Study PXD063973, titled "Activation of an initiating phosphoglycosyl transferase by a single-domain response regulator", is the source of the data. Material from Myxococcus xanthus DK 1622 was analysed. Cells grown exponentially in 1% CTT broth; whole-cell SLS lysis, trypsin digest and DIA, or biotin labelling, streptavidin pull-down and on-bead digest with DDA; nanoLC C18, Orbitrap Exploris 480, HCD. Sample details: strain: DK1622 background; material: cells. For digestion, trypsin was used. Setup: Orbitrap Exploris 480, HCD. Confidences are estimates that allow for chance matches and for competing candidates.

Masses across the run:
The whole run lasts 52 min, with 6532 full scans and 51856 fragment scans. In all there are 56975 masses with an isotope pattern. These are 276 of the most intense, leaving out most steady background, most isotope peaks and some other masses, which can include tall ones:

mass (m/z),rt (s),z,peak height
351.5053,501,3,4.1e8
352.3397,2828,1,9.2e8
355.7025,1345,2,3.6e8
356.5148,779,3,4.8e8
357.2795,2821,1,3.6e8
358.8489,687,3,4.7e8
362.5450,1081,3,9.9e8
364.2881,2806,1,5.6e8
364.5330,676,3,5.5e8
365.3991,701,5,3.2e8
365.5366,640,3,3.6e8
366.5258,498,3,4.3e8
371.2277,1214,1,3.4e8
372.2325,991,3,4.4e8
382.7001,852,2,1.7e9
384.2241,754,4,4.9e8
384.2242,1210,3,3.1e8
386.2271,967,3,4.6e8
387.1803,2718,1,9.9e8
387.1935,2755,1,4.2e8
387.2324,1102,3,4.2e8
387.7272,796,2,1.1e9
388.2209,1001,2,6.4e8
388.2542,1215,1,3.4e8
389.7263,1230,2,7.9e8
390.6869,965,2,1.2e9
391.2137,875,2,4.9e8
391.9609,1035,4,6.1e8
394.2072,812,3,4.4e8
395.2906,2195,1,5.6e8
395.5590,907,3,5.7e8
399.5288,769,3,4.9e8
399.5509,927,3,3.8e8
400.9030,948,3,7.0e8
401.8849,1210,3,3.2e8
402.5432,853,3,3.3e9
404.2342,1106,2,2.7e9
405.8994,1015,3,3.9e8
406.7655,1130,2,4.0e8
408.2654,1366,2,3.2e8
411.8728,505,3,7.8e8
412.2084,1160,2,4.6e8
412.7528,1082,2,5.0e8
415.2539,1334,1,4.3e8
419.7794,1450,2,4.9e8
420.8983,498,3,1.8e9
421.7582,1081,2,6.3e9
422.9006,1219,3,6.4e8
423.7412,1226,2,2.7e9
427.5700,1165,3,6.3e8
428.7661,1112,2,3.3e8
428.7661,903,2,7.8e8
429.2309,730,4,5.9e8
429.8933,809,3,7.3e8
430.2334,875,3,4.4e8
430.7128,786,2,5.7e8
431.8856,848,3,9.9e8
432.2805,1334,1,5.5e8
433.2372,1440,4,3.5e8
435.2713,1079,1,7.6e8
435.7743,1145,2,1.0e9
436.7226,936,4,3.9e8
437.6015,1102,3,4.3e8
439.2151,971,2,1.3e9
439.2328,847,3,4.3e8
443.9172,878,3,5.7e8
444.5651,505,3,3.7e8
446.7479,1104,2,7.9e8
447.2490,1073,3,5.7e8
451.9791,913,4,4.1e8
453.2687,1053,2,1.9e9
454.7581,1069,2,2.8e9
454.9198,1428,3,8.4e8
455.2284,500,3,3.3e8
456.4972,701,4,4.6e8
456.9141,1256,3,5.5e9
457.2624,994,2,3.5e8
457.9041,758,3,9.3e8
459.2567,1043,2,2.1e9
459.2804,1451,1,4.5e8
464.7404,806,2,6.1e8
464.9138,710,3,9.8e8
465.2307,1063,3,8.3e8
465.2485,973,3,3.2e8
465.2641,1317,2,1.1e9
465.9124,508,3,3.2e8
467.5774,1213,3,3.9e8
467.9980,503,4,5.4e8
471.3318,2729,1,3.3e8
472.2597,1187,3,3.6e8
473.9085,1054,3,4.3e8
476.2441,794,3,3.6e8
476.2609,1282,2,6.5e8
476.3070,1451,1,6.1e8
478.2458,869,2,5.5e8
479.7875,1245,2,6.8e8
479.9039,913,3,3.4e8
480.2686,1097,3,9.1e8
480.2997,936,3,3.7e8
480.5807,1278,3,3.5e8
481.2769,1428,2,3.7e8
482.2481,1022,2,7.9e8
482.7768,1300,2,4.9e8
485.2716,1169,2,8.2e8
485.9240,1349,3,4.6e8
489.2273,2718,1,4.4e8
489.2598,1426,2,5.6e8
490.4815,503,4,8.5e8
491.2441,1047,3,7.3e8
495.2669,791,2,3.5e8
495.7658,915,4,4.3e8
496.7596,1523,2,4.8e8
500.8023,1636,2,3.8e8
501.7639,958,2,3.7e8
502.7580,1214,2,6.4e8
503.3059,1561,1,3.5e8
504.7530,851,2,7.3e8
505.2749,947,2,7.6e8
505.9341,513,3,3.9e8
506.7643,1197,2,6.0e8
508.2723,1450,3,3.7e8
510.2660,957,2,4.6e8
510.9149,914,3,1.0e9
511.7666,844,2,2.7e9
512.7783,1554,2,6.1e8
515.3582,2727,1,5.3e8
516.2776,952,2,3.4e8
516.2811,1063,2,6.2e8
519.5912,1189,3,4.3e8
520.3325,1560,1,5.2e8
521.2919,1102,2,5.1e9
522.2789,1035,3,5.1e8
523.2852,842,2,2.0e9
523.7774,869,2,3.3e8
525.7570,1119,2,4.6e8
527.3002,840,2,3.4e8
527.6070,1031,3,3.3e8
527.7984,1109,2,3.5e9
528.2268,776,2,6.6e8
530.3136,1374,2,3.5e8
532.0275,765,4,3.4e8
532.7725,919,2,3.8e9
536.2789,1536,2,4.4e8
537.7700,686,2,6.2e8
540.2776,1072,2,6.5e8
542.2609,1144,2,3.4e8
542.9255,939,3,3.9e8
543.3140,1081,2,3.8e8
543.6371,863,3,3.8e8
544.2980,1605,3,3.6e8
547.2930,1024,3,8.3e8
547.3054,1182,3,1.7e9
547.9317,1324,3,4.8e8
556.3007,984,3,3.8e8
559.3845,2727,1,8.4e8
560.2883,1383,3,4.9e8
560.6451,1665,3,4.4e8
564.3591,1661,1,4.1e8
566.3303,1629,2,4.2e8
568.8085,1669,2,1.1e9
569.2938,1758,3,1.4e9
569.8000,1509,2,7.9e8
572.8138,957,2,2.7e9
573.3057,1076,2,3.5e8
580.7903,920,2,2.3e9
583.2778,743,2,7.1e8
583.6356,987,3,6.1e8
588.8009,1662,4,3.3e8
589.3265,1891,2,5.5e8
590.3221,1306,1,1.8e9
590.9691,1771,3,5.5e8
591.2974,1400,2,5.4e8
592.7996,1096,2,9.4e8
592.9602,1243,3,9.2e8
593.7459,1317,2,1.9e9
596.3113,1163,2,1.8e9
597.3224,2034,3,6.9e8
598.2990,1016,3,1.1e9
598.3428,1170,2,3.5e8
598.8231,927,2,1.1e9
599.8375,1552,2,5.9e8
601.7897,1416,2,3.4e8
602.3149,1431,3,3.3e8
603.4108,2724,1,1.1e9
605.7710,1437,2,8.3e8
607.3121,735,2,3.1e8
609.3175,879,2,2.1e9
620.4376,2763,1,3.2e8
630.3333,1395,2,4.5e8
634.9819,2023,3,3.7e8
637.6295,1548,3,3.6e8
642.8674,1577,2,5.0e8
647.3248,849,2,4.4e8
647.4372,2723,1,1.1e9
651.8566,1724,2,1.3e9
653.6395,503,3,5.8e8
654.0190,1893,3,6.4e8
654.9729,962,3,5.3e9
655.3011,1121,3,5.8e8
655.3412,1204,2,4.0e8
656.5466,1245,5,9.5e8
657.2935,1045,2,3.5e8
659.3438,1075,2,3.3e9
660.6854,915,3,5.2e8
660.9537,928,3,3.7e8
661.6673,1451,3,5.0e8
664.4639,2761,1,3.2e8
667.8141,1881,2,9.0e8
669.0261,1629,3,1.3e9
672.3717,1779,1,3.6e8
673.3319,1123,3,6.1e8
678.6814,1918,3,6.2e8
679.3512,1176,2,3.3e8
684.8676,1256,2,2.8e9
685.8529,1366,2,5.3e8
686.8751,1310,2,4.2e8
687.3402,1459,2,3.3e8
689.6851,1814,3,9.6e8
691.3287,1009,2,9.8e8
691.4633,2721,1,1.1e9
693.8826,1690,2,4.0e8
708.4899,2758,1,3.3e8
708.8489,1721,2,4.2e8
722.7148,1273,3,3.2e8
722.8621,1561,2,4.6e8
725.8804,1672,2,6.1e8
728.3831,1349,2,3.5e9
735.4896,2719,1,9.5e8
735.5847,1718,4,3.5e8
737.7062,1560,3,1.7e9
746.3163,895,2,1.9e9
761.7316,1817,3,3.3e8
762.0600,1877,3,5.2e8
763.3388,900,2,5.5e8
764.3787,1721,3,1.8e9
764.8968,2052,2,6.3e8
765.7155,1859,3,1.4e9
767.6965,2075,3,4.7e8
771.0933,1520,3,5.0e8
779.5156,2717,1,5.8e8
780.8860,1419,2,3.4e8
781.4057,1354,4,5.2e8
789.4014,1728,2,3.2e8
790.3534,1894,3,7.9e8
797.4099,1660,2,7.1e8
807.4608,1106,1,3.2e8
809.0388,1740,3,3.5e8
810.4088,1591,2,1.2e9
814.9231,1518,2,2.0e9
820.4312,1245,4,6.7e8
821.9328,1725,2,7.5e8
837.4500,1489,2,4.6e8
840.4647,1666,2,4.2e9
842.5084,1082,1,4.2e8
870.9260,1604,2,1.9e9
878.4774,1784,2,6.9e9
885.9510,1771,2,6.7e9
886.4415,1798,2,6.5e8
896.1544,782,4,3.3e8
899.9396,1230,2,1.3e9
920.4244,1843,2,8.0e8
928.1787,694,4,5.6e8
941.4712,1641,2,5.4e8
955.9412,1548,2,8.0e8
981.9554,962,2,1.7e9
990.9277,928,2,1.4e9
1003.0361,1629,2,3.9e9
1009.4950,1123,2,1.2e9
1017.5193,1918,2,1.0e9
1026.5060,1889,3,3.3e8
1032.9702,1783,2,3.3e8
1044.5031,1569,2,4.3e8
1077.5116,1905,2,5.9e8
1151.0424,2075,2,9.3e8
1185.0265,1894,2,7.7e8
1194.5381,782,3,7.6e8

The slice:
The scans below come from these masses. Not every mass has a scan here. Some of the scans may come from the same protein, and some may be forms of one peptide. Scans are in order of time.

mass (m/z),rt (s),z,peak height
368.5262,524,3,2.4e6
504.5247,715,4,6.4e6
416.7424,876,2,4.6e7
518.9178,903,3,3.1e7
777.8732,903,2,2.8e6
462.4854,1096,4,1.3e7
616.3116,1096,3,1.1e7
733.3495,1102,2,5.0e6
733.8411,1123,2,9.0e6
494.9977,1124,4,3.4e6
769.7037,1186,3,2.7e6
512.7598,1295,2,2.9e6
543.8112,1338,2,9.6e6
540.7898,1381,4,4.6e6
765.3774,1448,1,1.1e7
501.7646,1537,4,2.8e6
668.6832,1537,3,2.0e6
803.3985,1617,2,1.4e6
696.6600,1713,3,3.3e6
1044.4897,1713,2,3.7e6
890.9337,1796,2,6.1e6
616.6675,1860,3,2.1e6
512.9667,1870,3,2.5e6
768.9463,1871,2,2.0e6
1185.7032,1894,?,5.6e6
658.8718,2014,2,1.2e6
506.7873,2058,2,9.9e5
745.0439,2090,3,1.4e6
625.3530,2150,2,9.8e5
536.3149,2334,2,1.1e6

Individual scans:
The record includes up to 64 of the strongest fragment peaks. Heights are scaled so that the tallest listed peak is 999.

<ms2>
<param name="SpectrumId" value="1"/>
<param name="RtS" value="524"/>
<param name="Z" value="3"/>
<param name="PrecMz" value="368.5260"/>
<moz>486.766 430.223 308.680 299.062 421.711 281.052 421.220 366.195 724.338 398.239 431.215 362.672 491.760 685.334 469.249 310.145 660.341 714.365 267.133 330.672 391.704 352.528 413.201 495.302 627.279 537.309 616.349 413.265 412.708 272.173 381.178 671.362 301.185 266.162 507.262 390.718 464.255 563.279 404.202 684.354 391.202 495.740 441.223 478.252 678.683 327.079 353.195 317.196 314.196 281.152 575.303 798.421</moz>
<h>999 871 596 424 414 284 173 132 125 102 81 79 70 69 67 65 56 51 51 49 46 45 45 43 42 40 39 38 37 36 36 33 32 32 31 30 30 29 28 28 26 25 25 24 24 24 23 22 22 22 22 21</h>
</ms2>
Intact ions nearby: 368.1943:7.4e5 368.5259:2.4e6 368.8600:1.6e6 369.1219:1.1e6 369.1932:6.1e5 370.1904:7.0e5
Marked peaks: 616.349 y5, 308.680 y5++, 366.195 y6++ +D, 430.223 y7++ +Q, 486.766 y8++ +L, 314.196 y2-NH3, 413.265 y3-NH3, 421.220 y7-H2O++, 421.711 y7-NH3++, 478.252 y8-NH3++
Leading candidate: MLQDGEVRR
Chance of being right: 95%
Protein: Sigma-54 dependent DNA-binding response regulator (MXAN_5853, Q1D033)

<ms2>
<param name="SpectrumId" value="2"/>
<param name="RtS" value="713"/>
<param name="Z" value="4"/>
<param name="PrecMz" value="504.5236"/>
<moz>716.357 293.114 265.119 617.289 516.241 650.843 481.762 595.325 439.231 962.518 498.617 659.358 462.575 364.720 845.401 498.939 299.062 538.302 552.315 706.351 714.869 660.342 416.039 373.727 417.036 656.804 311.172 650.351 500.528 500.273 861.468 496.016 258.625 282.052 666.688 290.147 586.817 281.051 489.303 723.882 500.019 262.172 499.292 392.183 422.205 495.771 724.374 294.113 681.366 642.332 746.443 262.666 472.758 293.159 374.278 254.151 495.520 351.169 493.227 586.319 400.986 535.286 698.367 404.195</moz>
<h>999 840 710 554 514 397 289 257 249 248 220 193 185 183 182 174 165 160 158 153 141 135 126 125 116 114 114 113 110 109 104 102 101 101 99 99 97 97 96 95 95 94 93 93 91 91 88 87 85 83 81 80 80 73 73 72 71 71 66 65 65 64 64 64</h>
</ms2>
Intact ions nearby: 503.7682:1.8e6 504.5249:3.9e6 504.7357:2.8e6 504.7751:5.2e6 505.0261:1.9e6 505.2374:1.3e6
Marked peaks: no assignments
Leading candidate: no peptide assigned
Seems to contain ions of: YEVTPEDR (2+, m/z 504.74): 290.147 y2, 293.114 b2, 392.183 b3, 493.227 b4, 516.241 y4, 617.289 y5, 716.357 y6, 845.401 y7

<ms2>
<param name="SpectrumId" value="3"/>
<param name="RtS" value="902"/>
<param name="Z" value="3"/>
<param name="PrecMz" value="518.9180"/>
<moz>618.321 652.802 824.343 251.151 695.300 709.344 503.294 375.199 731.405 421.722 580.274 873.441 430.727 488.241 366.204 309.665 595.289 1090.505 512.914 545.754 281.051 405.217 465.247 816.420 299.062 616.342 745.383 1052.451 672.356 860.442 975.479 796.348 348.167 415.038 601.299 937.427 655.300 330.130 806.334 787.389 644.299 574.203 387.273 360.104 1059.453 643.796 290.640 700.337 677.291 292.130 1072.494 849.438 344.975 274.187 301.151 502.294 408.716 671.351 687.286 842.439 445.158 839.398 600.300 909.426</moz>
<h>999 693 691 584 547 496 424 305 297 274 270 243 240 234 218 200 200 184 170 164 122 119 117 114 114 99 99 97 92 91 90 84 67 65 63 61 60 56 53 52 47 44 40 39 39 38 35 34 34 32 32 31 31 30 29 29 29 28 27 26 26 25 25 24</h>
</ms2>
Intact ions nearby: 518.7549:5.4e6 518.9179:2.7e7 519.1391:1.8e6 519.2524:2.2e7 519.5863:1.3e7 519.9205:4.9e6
Marked peaks: 375.199 y3 +EAR, 503.294 y4 +K, 618.321 y5 +D, 309.665 y5++, 731.405 y6 +I, 366.204 y6++, 860.442 y7 +E, 430.727 y7++, 975.479 y8 +D, 488.241 y8++, 1090.505 y9 +D, 545.754 y9++, 595.289 y10++ +V, 652.802 y11++ +D, 709.344 y12++ +L, 251.151 b2 +HL, 465.247 b4 +DV, 580.274 b5 +D, 290.640 b5++, 695.300 b6 +D, 824.343 b7 +E, 937.427 b8 +I, 1052.451 b9 +D, 655.300 b11++ +KE, 601.299 y5-NH3, 301.151 y5-NH3++, 842.439 y7-H2O, 421.722 y7-H2O++, 1072.494 y9-H2O, 643.796 y11-H2O++, 700.337 y12-H2O++, 348.167 b3-H2O, 677.291 b6-H2O, 806.334 b7-H2O, 796.348 a7, 909.426 a8, 512.914 precursor-H2O+++, 330.130 int(DVD), 360.104 int(DDE), 445.158 int(DVDD), 644.299 y11-H2O++ isotope
Leading candidate: HLDVDDEIDKEAR
Chance of being right: 99%
Protein: DUF507 domain-containing protein (MXAN_2634, Q1D920)
Another precursor seems to contribute: YGAENDLVR (2+, m/z 518.76): 274.187 y2, 292.130 b3, 387.273 y3, 616.342 y5, 745.383 y6, 816.420 y7, 873.441 y8

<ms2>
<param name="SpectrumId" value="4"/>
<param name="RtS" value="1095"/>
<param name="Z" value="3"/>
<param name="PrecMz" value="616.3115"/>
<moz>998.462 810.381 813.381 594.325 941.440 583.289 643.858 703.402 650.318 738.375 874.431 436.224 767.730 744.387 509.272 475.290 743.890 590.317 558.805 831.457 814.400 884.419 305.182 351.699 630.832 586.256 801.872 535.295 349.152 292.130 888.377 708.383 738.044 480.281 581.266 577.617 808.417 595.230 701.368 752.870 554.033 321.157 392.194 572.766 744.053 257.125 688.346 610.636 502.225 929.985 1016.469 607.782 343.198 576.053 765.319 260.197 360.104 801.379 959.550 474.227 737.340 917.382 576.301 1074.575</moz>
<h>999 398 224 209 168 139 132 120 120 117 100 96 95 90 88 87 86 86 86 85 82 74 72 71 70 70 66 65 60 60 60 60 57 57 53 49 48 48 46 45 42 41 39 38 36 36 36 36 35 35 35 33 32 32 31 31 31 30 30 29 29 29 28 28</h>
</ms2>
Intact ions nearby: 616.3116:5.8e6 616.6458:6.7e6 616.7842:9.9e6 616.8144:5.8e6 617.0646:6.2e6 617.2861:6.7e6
Marked peaks: 260.197 y2 +LK, 475.290 y4 +TN, 590.317 y5 +D, 703.402 y6 +L, 831.457 y7 +Q, 959.550 y8 +K, 480.281 y8++, 1074.575 y9 +D, 630.832 y10++ +W, 688.346 y11++ +D, 752.870 y12++ +E, 810.381 y13++ +D, 874.431 y14++ +K, 583.289 y14+++, 343.198 b3 +VKD, 888.377 b7, 1016.469 b8 +K, 572.766 b9++ +Q, 737.340 b12++ +LDT, 801.379 y13-H2O++, 801.872 y13-NH3++, 998.462 b8-H2O, 610.636 precursor-NH3+++, 360.104 int(DED)
Leading candidate: VKDEDWDKQLDTNLK
Chance of being right: 99%
Protein: 3-oxoacyl-[acyl-carrier-protein] reductase (fabG, Q1D341)
Another precursor seems to contribute: AYGGAYDVMASK (2+, m/z 616.78): 292.130 b3, 305.182 y3, 349.152 b4, 436.224 y4, 535.295 y5, 650.318 y6, 813.381 y7, 884.419 y8, 941.440 y9

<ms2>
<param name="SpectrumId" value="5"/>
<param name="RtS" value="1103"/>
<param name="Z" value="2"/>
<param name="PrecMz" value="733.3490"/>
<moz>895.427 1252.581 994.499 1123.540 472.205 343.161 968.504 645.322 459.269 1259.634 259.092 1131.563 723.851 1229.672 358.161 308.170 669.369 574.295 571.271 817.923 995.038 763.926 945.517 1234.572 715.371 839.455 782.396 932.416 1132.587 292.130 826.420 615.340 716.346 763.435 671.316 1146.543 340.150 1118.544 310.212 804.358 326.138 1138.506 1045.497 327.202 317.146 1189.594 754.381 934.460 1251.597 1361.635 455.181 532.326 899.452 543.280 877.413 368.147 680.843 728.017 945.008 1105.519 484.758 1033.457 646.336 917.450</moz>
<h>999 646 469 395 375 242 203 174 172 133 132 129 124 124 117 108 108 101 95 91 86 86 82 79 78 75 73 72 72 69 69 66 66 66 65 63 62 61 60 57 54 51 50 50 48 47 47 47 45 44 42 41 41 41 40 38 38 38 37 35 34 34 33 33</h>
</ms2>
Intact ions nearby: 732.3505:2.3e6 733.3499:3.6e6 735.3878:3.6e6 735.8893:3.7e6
Marked peaks: 459.269 y4, 574.295 y5 +D, 895.427 y8 +YSA, 994.499 y9 +V, 1123.540 y10 +E, 1252.581 y11 +E, 343.161 b3 +NVE, 472.205 b4 +E, 571.271 b5 +V, 877.413 y8-H2O, 1105.519 y10-H2O, 1234.572 y11-H2O, 326.138 b3-NH3, 455.181 b4-NH3, 543.280 a5, 259.092 int(EE), 340.150 int(VEE-H2O), 358.161 int(VEE)
Leading candidate: NVEEVYSADNGLR
Chance of being right: 99%
Protein: DUF507 domain-containing protein (MXAN_2634, Q1D920)

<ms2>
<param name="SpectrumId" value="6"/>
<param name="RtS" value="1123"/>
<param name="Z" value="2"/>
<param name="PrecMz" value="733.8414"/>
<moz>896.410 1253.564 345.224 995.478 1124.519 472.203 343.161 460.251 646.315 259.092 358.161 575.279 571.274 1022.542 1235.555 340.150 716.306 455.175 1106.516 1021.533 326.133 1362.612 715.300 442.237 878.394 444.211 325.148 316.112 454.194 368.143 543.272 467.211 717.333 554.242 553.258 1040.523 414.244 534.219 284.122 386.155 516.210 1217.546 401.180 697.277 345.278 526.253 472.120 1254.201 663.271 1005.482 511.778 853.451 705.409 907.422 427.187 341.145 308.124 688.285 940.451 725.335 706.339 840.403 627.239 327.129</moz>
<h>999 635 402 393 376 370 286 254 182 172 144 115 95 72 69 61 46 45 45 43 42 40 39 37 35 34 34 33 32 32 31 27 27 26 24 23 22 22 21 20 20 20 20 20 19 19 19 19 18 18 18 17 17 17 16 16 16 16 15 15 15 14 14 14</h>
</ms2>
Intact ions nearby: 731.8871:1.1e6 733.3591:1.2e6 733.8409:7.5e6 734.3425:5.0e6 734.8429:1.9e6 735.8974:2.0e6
Compared with scan 5, this peptide measures about 0.98 Da heavier. The peaks in common include that scan's b3, b4 and b5. Moved by the same mass: that scan's y4 to 460.251, y5 to 575.279, y8 to 896.410, y9 to 995.478, y10 to 1124.519.
Marked peaks: 345.224 y3 +GLR, 460.251 y4 +N[Deamidated], 575.279 y5 +D, 646.315 y6 +A, 896.410 y8 +YS, 995.478 y9 +V, 1124.519 y10 +E, 1253.564 y11 +E, 343.161 b3 +NVE, 472.203 b4 +E, 571.274 b5 +V, 878.394 y8-H2O, 1106.516 y10-H2O, 1235.555 y11-H2O, 325.148 b3-H2O, 326.133 b3-NH3, 454.194 b4-H2O, 455.175 b4-NH3, 553.258 b5-H2O, 554.242 b5-NH3, 444.211 a4, 259.092 int(EE), 340.150 int(VEE-H2O), 358.161 int(VEE)
Leading candidate: NVEEVYSADN[Deamidated]GLR
Chance of being right: 99%
Protein: DUF507 domain-containing protein (MXAN_2634, Q1D920)

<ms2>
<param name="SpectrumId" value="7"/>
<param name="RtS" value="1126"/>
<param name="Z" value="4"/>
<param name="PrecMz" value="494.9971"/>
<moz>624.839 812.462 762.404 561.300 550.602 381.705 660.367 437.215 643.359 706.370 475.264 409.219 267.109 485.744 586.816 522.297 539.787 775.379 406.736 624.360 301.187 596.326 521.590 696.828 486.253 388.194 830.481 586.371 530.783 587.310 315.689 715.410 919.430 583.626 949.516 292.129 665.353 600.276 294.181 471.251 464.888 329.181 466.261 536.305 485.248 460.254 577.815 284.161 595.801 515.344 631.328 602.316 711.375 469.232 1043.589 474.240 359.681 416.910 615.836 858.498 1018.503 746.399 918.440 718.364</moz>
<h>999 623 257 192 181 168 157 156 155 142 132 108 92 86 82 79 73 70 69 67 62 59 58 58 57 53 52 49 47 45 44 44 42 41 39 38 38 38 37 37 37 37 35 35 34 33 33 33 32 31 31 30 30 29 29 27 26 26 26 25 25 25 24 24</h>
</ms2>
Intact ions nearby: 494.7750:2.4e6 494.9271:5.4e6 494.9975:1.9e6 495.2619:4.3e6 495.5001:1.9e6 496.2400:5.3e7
Marked peaks: 315.689 y5++, 474.240 y8++ +MAD, 595.801 y10++ +KD, 696.828 y12++ +SD, 464.888 y12+++, 521.590 y14+++ +GL, 550.602 y15+++ +S, 583.626 y16+++ +V
Leading candidate: EVVSGLSDKDMADADRLR
Chance of being right: 90%
Protein: Lysine--tRNA ligase (lysS, Q1D380)

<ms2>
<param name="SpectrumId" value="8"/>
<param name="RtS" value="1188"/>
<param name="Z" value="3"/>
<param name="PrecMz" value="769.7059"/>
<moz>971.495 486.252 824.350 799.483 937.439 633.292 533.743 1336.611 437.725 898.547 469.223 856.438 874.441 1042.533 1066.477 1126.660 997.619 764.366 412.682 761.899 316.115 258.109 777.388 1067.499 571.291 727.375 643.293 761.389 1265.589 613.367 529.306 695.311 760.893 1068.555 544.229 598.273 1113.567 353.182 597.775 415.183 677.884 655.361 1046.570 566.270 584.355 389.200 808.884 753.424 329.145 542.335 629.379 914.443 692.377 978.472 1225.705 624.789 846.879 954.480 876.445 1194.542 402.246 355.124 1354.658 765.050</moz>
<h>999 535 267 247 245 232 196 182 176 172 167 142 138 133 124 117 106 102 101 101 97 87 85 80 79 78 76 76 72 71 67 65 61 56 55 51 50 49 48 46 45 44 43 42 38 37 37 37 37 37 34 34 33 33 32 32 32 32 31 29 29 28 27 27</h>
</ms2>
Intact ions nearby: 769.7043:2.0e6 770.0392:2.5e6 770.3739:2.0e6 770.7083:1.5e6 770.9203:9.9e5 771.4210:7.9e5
Marked peaks: 402.246 y4, 777.388 y7 +PYD, 389.200 y7++, 874.441 y8 +P, 437.725 y8++, 971.495 y9 +P, 486.252 y9++, 1042.533 y10 +A, 1113.567 y11 +A, 566.270 b6, 695.311 b7 +E, 824.350 b8 +E, 412.682 b8++, 937.439 b9 +I, 469.223 b9++, 1066.477 b10 +E, 533.743 b10++, 1194.542 b11 +Q, 597.775 b11++, 1265.589 b12 +A, 633.292 b12++, 1336.611 b13 +A, 856.438 y8-H2O, 954.480 y9-NH3, 258.109 int(EQ), 329.145 int(EQA), 598.273 b11++ isotope
Leading candidate: HAAQSAEEIEQAAPPPYDVAGR
Chance of being right: 99%
Protein: Lysine--tRNA ligase (lysS, Q1D380)

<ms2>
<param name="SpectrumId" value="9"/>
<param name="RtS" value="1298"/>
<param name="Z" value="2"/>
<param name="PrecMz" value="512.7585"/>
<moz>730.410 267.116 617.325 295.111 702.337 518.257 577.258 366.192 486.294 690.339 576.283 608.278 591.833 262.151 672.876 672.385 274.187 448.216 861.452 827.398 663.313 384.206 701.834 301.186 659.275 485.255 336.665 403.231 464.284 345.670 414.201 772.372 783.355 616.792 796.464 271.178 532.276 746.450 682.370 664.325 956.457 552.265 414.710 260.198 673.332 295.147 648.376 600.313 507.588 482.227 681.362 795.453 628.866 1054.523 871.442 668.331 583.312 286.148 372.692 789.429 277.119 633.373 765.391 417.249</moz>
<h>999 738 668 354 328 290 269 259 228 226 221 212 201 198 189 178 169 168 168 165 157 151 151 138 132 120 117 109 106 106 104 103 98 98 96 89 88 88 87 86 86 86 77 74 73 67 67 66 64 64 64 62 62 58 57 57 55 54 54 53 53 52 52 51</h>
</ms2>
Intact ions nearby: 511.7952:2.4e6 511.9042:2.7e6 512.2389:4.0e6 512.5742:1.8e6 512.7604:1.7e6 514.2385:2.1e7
Marked peaks: 274.187 y2 +VR, 403.231 y3 +E, 518.257 y4 +D, 617.325 y5 +V, 730.410 y6 +I, 861.452 y7 +M, 295.111 b2 +YM, 267.116 a2
Leading candidate: YMIVDEVR
Chance of being right: 99%
Protein: Amino acid adenyltransferase (MXAN_4305, Q1D4E3)
Another precursor seems to contribute: MGIEFEHIEGESR (3+, m/z 511.90): 262.151 y2, 448.216 y4, 577.258 y5, 690.339 y6, 827.398 y7

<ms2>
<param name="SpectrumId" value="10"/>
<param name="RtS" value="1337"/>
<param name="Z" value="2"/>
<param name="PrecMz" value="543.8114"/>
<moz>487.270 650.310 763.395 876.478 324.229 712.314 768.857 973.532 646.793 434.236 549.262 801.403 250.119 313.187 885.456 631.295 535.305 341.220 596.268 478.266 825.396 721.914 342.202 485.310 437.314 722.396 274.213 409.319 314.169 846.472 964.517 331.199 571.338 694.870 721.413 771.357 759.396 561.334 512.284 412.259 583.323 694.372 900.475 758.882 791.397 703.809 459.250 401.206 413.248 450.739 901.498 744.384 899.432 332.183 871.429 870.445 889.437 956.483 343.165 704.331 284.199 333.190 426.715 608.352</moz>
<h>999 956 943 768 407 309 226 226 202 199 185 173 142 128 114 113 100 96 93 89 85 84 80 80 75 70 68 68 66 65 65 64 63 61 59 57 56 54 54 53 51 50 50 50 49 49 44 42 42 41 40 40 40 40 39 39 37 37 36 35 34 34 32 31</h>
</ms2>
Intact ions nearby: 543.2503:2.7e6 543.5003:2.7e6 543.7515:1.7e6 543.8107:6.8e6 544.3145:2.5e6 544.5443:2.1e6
Marked peaks: 333.190 y3 +SAR, 434.236 y4 +T, 549.262 y5 +D, 650.310 y6 +T, 763.395 y7 +I, 876.478 y8 +L, 973.532 y9 +P, 487.270 y9++, 324.229 b3 +LPL, 437.314 b4 +I, 478.266 y9-H2O++, 409.319 a4
Leading candidate: LPLITDTSAR
Chance of being right: 99%
Protein: mannose-1-phosphate guanylyltransferase (MXAN_6501, Q1CY99)

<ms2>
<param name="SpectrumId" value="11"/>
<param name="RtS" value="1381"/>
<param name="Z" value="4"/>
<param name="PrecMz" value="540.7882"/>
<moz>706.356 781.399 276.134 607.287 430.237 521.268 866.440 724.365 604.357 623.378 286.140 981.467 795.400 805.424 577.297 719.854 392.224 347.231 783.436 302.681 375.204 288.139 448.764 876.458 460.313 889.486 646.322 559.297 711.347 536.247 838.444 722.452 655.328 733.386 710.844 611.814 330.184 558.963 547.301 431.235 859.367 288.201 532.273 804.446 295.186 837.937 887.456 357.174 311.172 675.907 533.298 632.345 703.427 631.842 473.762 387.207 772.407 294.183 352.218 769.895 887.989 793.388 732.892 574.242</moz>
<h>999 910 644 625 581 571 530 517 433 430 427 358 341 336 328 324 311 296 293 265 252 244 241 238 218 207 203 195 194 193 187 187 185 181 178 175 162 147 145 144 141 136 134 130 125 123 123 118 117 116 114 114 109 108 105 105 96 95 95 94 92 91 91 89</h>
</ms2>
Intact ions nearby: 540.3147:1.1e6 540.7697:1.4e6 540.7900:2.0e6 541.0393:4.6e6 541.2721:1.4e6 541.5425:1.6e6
Marked peaks: 604.357 y5, 302.681 y5++, 703.427 y6 +V, 352.218 y6++, 889.486 y8 +AD, 631.842 y11++ +HHV, 781.399 y14++ +PSD, 521.268 y14+++, 837.937 y15++ +L, 558.963 y15+++, 288.139 b3 +GVM, 387.207 b4 +V, 783.436 b8, 724.365 y13-NH3++, 769.895 b15-H2O++, 286.140 int(VAD), 330.184 int(VMV), 559.297 y15+++ isotope, 632.345 y11++ isotope, 838.444 y15++ isotope
Leading candidate: GVMVVLPSDHHVADVPGFKR
Chance of being right: 90%
Protein: mannose-1-phosphate guanylyltransferase (MXAN_6501, Q1CY99)

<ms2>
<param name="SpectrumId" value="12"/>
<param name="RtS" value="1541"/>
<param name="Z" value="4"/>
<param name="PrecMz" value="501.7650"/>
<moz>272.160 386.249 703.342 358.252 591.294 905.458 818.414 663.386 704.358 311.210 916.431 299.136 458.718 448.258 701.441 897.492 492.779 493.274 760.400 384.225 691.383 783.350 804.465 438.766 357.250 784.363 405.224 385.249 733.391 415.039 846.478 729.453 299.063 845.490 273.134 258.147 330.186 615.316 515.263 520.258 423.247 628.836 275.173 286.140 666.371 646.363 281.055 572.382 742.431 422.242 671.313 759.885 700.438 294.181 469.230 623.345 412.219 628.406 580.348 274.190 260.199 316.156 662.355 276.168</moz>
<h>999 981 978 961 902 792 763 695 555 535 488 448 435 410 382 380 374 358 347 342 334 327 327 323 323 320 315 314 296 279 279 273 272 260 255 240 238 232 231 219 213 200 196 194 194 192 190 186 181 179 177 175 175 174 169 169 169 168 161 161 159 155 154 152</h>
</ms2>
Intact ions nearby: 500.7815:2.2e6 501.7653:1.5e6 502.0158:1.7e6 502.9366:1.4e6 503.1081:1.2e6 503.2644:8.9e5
Against scan 11, the neutral mass is about 156.09 Da lighter. Shifted by that mass, divided by the ion's charge: scan 11's y5 to 448.258 (y4 here), y8 to 733.391 (y7 here), y14++ to 703.342 (y13++ here), y14+++ to 469.230 (y13+++ here), y15++ to 759.885 (y14++ here).
Marked peaks: 294.181 y2 +FK, 448.258 y4 +PG, 662.355 y6 +DV, 733.391 y7 +A, 703.342 y13++, 469.230 y13+++, 759.885 y14++ +L, 276.168 y2-H2O, 818.414 b16-H2O++
Leading candidate: GVMVVLPSDHHVADVPGFK
Chance of being right: 90%
Protein: mannose-1-phosphate guanylyltransferase (MXAN_6501, Q1CY99)

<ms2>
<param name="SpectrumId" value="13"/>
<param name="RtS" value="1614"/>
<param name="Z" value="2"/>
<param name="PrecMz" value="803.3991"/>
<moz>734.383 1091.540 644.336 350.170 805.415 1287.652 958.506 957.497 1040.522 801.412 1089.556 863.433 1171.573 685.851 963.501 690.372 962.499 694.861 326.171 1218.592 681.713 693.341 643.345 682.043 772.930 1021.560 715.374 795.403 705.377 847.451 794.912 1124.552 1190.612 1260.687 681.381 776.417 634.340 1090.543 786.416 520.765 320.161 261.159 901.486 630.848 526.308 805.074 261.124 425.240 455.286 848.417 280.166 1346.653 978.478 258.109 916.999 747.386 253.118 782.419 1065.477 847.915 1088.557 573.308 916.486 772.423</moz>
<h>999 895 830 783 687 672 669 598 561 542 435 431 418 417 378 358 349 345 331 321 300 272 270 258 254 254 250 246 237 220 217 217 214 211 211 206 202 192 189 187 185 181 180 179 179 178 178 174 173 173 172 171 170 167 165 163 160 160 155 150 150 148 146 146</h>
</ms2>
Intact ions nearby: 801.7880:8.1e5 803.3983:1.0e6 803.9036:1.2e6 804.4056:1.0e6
Marked peaks: 643.345 y5, 801.412 y7 +SA, 957.497 y9 +GV, 1088.557 y10 +M, 261.159 b2 +FL, 958.506 y9 isotope
Leading candidate: FLQEMGVSAPELER
Chance of being right: 90%
Protein: FAD-binding domain protein (MXAN_4302, Q1D4E6)

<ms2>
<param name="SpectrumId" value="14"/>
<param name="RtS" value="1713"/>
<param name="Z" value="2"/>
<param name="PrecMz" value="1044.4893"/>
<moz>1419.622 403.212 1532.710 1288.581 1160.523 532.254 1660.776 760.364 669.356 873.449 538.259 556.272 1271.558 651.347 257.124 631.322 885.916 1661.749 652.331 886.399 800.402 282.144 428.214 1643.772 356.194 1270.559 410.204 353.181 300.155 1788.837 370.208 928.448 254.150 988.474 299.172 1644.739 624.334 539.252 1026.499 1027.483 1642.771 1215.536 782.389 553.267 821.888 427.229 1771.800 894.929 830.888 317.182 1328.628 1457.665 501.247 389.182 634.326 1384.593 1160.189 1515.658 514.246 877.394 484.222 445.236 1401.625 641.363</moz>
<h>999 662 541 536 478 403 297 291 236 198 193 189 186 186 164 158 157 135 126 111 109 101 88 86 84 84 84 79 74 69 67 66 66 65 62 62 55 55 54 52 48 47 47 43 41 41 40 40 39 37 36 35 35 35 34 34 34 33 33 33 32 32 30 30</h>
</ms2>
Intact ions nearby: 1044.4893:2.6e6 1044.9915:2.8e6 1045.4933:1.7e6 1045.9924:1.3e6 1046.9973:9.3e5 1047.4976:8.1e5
Marked peaks: 403.212 y3 +PMR, 532.254 y4 +E, 631.322 y5 +V, 760.364 y6 +E, 873.449 y7 +I, 988.474 y8 +D, 1160.523 y10 +DG, 1288.581 y11 +Q, 1419.622 y12 +M, 1532.710 y13 +L, 1660.776 y14 +Q, 830.888 y14++, 1788.837 y15 +Q, 300.155 b3 +EAV, 428.214 b4 +Q, 556.272 b5 +Q, 669.356 b6 +L, 800.402 b7 +M, 928.448 b8 +Q, 1215.536 b11 +DGD, 1328.628 b12 +I, 1457.665 b13 +E, 514.246 y4-H2O, 1027.483 y9-H2O, 1270.559 y11-H2O, 1271.558 y11-NH3, 1401.625 y12-H2O, 1642.771 y14-H2O, 821.888 y14-H2O++, 1771.800 y15-NH3, 885.916 y15-H2O++, 886.399 y15-NH3++, 282.144 b3-H2O, 410.204 b4-H2O, 538.259 b5-H2O, 539.252 b5-NH3, 651.347 b6-H2O, 652.331 b6-NH3, 782.389 b7-H2O, 641.363 a6, 257.124 int(QQ), 299.172 int(AVQ), 356.194 int(VQQ), 370.208 int(QQL), 427.229 int(AVQQ), 501.247 int(QQLM), 1643.772 y14-H2O isotope
Leading candidate: EAVQQLMQDGDIEVEPMR
Chance of being right: 99%
Protein: DUF507 domain-containing protein (MXAN_2634, Q1D920)

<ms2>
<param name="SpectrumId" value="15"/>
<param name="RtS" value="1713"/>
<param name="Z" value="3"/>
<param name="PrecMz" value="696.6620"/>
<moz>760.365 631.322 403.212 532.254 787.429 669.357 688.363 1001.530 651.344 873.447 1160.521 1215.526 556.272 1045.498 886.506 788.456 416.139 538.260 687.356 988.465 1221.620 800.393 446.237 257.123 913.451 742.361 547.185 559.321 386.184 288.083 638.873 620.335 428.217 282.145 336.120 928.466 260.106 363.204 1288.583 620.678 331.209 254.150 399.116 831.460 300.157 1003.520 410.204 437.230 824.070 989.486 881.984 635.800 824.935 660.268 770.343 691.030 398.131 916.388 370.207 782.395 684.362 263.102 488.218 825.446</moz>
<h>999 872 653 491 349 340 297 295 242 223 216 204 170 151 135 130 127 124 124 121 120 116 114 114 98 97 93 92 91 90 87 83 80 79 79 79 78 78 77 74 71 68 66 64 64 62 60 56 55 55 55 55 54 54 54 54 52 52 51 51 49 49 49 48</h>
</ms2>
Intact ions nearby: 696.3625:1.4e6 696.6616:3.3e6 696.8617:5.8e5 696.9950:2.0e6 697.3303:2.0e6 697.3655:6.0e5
Same neutral mass as scan 14, in a different charge state and at about the same time. Recurring here: scan 14's y3, y4, y5, y6, y7, y8, y10 and y11.
Marked peaks: 403.212 y3 +PMR, 532.254 y4 +E, 631.322 y5 +V, 760.365 y6 +E, 873.447 y7 +I, 437.230 y7++, 988.465 y8 +D, 1045.498 y9 +G, 1160.521 y10 +D, 1288.583 y11 +Q, 300.157 b3 +EAV, 428.217 b4 +Q, 556.272 b5 +Q, 669.357 b6 +L, 800.393 b7 +M, 928.466 b8 +Q, 1215.526 b11 +DGD, 386.184 y3-NH3, 742.361 y6-H2O, 282.145 b3-H2O, 410.204 b4-H2O, 538.260 b5-H2O, 651.344 b6-H2O, 782.395 b7-H2O, 257.123 int(QQ), 260.106 int(MQ), 288.083 int(DGD), 370.207 int(QQL), 416.139 int(QDGD), 488.218 int(LMQD)
Leading candidate: EAVQQLMQDGDIEVEPMR
Chance of being right: 99%
Protein: DUF507 domain-containing protein (MXAN_2634, Q1D920)
Another precursor seems to contribute: GLGYDVVEIDVGR (2+, m/z 696.36): 331.209 y3, 446.237 y4, 559.321 y5, 688.363 y6, 787.429 y7, 1001.530 y9

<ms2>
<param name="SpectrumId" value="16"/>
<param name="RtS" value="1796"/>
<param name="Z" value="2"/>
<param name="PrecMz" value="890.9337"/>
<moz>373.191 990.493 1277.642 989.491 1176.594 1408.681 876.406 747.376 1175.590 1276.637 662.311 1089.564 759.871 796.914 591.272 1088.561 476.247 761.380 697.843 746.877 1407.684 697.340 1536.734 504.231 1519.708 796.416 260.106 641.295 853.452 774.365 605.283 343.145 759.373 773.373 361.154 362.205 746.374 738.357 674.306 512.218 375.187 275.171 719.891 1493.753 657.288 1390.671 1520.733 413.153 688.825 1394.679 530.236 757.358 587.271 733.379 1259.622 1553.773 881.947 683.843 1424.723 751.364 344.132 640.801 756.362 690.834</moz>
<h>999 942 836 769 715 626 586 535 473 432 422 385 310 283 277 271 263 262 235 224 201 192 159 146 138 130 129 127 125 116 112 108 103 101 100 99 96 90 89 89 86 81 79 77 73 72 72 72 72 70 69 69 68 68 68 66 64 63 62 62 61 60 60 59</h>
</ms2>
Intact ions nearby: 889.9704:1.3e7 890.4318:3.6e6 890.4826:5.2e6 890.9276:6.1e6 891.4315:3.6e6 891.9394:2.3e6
Marked peaks: no assignments
Leading candidate: unknown
Seems to contain ions of: MIQMTSVLDVADNSGAK (2+, m/z 890.43): 275.171 y3, 362.205 y4, 373.191 b3, 476.247 y5, 504.231 b4, 591.272 y6, 605.283 b5, 662.311 y7, 761.380 y8, 876.406 y9, 989.491 y10, 1088.561 y11, 1175.590 y12, 1276.637 y13, 1407.684 y14

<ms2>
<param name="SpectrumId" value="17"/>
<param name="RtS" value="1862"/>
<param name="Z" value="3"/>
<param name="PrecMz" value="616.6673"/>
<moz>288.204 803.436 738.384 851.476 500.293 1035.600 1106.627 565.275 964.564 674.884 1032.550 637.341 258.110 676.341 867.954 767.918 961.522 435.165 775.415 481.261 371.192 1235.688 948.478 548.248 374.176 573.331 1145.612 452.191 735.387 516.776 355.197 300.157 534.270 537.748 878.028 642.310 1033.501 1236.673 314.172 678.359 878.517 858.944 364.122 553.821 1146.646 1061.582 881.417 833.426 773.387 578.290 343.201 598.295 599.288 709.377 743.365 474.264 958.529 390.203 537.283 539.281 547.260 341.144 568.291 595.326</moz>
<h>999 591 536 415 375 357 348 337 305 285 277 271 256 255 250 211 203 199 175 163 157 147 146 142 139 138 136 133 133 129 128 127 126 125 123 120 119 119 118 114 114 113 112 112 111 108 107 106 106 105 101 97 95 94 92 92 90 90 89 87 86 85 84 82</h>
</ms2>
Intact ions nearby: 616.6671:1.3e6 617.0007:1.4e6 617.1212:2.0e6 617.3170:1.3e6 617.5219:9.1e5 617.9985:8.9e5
Marked peaks: 288.204 y2 +IR, 500.293 y4 +PD, 637.341 y5 +H, 738.384 y6 +T, 851.476 y7 +L, 964.564 y8 +L, 1035.600 y9 +A, 1106.627 y10 +A, 553.821 y10++, 1235.688 y11 +E, 674.884 y12++ +I, 767.918 y14++ +GE, 803.436 y15++ +A, 867.954 y16++ +E, 314.172 b3 +IEA, 371.192 b4 +G, 474.264 y8-NH3++, 858.944 y16-H2O++, 343.201 a4, 258.110 int(EAG), 300.157 int(GEI)
Leading candidate: IEAGEIEAALLTHPDIR
Chance of being right: 99%
Protein: Amino acid adenyltransferase (MXAN_4305, Q1D4E3)
Another precursor seems to contribute: QHDALLGAEDPKLSEM[Oxidation]ALLASVVHTYQK (5+, m/z 616.92): 452.191 b4, 539.281 y4, 565.275 b5, 676.341 y5, 678.359 b6, 775.415 y6, 1032.550 y9

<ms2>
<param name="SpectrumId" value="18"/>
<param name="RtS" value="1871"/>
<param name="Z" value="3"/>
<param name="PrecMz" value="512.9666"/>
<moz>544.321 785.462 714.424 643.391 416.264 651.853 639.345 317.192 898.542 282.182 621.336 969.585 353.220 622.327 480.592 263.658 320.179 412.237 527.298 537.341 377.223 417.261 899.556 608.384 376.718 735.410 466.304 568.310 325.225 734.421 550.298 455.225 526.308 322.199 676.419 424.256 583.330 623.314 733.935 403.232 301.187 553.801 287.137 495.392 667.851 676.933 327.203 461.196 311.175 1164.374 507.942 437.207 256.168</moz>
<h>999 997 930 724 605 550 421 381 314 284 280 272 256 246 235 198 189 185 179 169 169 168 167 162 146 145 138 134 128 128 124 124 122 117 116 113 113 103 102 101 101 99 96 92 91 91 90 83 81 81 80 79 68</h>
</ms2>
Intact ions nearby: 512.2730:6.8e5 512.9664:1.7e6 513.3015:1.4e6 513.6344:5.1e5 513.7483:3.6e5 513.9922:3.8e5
Marked peaks: 317.192 y3 +AAR, 416.264 y4 +V, 544.321 y5 +Q, 643.391 y6 +V, 322.199 y6++, 714.424 y7 +A, 785.462 y8 +A, 898.542 y9 +L, 969.585 y10 +A, 287.137 b3 +NTA, 455.225 b5 +PA, 568.310 b6 +I, 639.345 b7 +A, 527.298 y5-NH3, 550.298 b6-H2O, 621.336 b7-H2O, 622.327 b7-NH3, 734.421 b8-H2O, 735.410 b8-NH3, 256.168 int(AIA), 282.182 int(PAI), 327.203 int(VQV), 353.220 int(APAI), 466.304 int(PAIAL), 537.341 int(PAIALA)
Leading candidate: NTAPAIALAAVQVAAR
Chance of being right: 99%
Protein: mannose-1-phosphate guanylyltransferase (MXAN_6501, Q1CY99)

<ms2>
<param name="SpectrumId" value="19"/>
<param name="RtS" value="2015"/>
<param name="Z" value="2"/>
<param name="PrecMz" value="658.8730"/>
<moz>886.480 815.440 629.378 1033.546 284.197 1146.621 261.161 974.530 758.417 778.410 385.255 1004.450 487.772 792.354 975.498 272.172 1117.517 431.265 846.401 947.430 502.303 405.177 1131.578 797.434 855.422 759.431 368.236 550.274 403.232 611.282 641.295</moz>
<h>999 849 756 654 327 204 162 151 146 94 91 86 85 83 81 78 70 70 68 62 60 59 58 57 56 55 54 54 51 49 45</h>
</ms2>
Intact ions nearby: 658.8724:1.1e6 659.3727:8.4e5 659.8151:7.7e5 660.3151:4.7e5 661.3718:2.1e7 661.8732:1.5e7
Marked peaks: 385.255 y3 +PIR, 629.378 y5 +PF, 758.417 y6 +E, 815.440 y7 +G, 886.480 y8 +A, 1033.546 y9 +F, 1146.621 y10 +L, 284.197 b3 +AVL, 431.265 b4 +F, 502.303 b5 +A, 797.434 y7-H2O, 261.161 int(LF), 405.177 int(FAGE)
Leading candidate: AVLFAGEPFPIR
Chance of being right: 99%
Protein: Amino acid adenyltransferase (MXAN_4305, Q1D4E3)

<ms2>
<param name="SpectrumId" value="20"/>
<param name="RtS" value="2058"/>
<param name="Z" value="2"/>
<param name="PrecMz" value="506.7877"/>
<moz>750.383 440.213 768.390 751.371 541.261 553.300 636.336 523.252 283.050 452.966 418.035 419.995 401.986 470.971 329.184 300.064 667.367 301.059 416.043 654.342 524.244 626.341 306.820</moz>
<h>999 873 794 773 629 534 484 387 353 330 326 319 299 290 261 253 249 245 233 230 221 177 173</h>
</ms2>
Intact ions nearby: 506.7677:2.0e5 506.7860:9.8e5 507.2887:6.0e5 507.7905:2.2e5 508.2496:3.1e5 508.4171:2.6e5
Marked peaks: no assignments
Leading candidate: unassigned

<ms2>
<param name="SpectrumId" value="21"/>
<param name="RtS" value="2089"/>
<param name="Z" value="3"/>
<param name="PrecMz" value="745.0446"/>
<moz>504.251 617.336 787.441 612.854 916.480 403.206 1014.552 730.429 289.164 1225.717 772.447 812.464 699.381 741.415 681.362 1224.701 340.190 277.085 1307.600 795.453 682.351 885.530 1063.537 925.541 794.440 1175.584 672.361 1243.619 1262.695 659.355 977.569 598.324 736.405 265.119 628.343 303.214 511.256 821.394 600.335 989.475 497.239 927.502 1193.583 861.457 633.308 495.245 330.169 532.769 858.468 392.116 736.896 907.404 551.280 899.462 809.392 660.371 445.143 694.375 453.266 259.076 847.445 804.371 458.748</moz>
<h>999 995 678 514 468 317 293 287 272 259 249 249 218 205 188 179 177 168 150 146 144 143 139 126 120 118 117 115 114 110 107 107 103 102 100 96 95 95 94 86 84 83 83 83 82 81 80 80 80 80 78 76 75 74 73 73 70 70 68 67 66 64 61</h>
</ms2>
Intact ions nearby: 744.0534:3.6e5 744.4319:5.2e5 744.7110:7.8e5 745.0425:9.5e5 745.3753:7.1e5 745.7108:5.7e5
Marked peaks: no assignments
Leading candidate: not identified
Seems to contain ions of: TLDQGLALLDEM[Oxidation]EGLLTNNR (3+, m/z 744.71): 289.164 y2, 330.169 b3, 403.206 y3, 504.251 y4, 617.336 y5, 787.441 y7, 916.480 y8, 925.541 b9

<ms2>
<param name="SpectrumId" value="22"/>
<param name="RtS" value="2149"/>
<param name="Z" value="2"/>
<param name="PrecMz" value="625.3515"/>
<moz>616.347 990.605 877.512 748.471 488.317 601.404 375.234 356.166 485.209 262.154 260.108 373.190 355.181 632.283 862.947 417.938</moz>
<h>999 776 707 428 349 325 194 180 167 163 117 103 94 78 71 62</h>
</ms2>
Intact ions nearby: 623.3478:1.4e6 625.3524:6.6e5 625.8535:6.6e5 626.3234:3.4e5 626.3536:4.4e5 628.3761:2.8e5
Marked peaks: 262.154 y2 +SR, 375.234 y3 +I, 488.317 y4 +L, 601.404 y5 +L, 748.471 y6 +F, 877.512 y7 +E, 990.605 y8 +I, 260.108 b2 +QM, 373.190 b3 +I, 355.181 b3-H2O, 356.166 b3-NH3, 485.209 b4-NH3, 632.283 b5-NH3, 616.347 precursor-H2O++
Leading candidate: QMIEFLLISR
Chance of being right: 99%
Protein: DUF507 domain-containing protein (MXAN_2634, Q1D920)

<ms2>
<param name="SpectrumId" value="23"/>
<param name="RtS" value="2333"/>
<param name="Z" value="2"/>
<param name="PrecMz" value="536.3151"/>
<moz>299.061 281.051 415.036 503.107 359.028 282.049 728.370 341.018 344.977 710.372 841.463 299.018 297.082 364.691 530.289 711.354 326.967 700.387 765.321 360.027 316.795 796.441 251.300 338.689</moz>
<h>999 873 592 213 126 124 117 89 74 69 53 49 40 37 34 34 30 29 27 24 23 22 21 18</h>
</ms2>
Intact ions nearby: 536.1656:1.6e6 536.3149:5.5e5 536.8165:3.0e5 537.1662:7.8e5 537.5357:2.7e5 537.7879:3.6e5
Marked peaks: no assignments
Leading candidate: unassigned

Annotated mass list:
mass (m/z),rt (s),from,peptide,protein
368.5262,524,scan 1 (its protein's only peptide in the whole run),MLQDGEVRR,Sigma-54 dependent DNA-binding response regulator (Q1D033) (rests on one peptide)
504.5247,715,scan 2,not assigned,-
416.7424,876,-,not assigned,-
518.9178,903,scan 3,HLDVDDEIDKEAR,DUF507 domain-containing protein (Q1D920)
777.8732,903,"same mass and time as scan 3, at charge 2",HLDVDDEIDKEAR,DUF507 domain-containing protein (Q1D920)
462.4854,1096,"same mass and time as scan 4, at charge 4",VKDEDWDKQLDTNLK,fabG
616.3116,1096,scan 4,VKDEDWDKQLDTNLK,fabG
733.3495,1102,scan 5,NVEEVYSADNGLR,DUF507 domain-containing protein (Q1D920)
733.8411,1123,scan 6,NVEEVYSADN[Deamidated]GLR,DUF507 domain-containing protein (Q1D920)
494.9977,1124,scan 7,EVVSGLSDKDMADADRLR,lysS
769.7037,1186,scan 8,HAAQSAEEIEQAAPPPYDVAGR,lysS
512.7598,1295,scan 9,YMIVDEVR,Amino acid adenyltransferase (Q1D4E3)
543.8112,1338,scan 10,LPLITDTSAR,mannose-1-phosphate guanylyltransferase (Q1CY99)
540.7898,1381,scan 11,GVMVVLPSDHHVADVPGFKR,mannose-1-phosphate guanylyltransferase (Q1CY99)
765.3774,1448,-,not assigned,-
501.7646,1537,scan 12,GVMVVLPSDHHVADVPGFK,mannose-1-phosphate guanylyltransferase (Q1CY99)
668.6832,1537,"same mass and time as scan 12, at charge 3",GVMVVLPSDHHVADVPGFK,mannose-1-phosphate guanylyltransferase (Q1CY99)
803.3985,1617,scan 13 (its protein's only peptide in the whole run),FLQEMGVSAPELER,FAD-binding domain protein (Q1D4E6) (rests on one peptide)
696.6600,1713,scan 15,EAVQQLMQDGDIEVEPMR,DUF507 domain-containing protein (Q1D920)
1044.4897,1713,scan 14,EAVQQLMQDGDIEVEPMR,DUF507 domain-containing protein (Q1D920)
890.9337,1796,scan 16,not assigned,-
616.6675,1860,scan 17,IEAGEIEAALLTHPDIR,Amino acid adenyltransferase (Q1D4E3)
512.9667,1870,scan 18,NTAPAIALAAVQVAAR,mannose-1-phosphate guanylyltransferase (Q1CY99)
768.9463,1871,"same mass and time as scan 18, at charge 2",NTAPAIALAAVQVAAR,mannose-1-phosphate guanylyltransferase (Q1CY99)
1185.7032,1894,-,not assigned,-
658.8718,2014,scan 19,AVLFAGEPFPIR,Amino acid adenyltransferase (Q1D4E3)
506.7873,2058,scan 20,not assigned,-
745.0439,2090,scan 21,not assigned,-
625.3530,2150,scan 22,QMIEFLLISR,DUF507 domain-containing protein (Q1D920)
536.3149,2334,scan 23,not assigned,-

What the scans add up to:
- Scans 3, 5, 6, 14, 15 and 22: 4 peptides of DUF507 domain-containing protein (MXAN_2634, Q1D920). These scans cover residues 14-31, 97-119 and 129-141 of its 172 residues.
- Scans 7 and 8: 2 peptides of Lysine--tRNA ligase (lysS, Q1D380). These scans cover residues 60-81 and 341-358 of its 517 residues.
- Scans 9, 17 and 19: 3 peptides of Amino acid adenyltransferase (MXAN_4305, Q1D4E3). These scans cover residues 274-285, 413-429 and 472-479 of its 504 residues.
- Scans 10, 11, 12 and 18: 4 peptides of mannose-1-phosphate guanylyltransferase (MXAN_6501, Q1CY99). These scans cover residues 35-44, 86-101 and 105-124 of its 354 residues.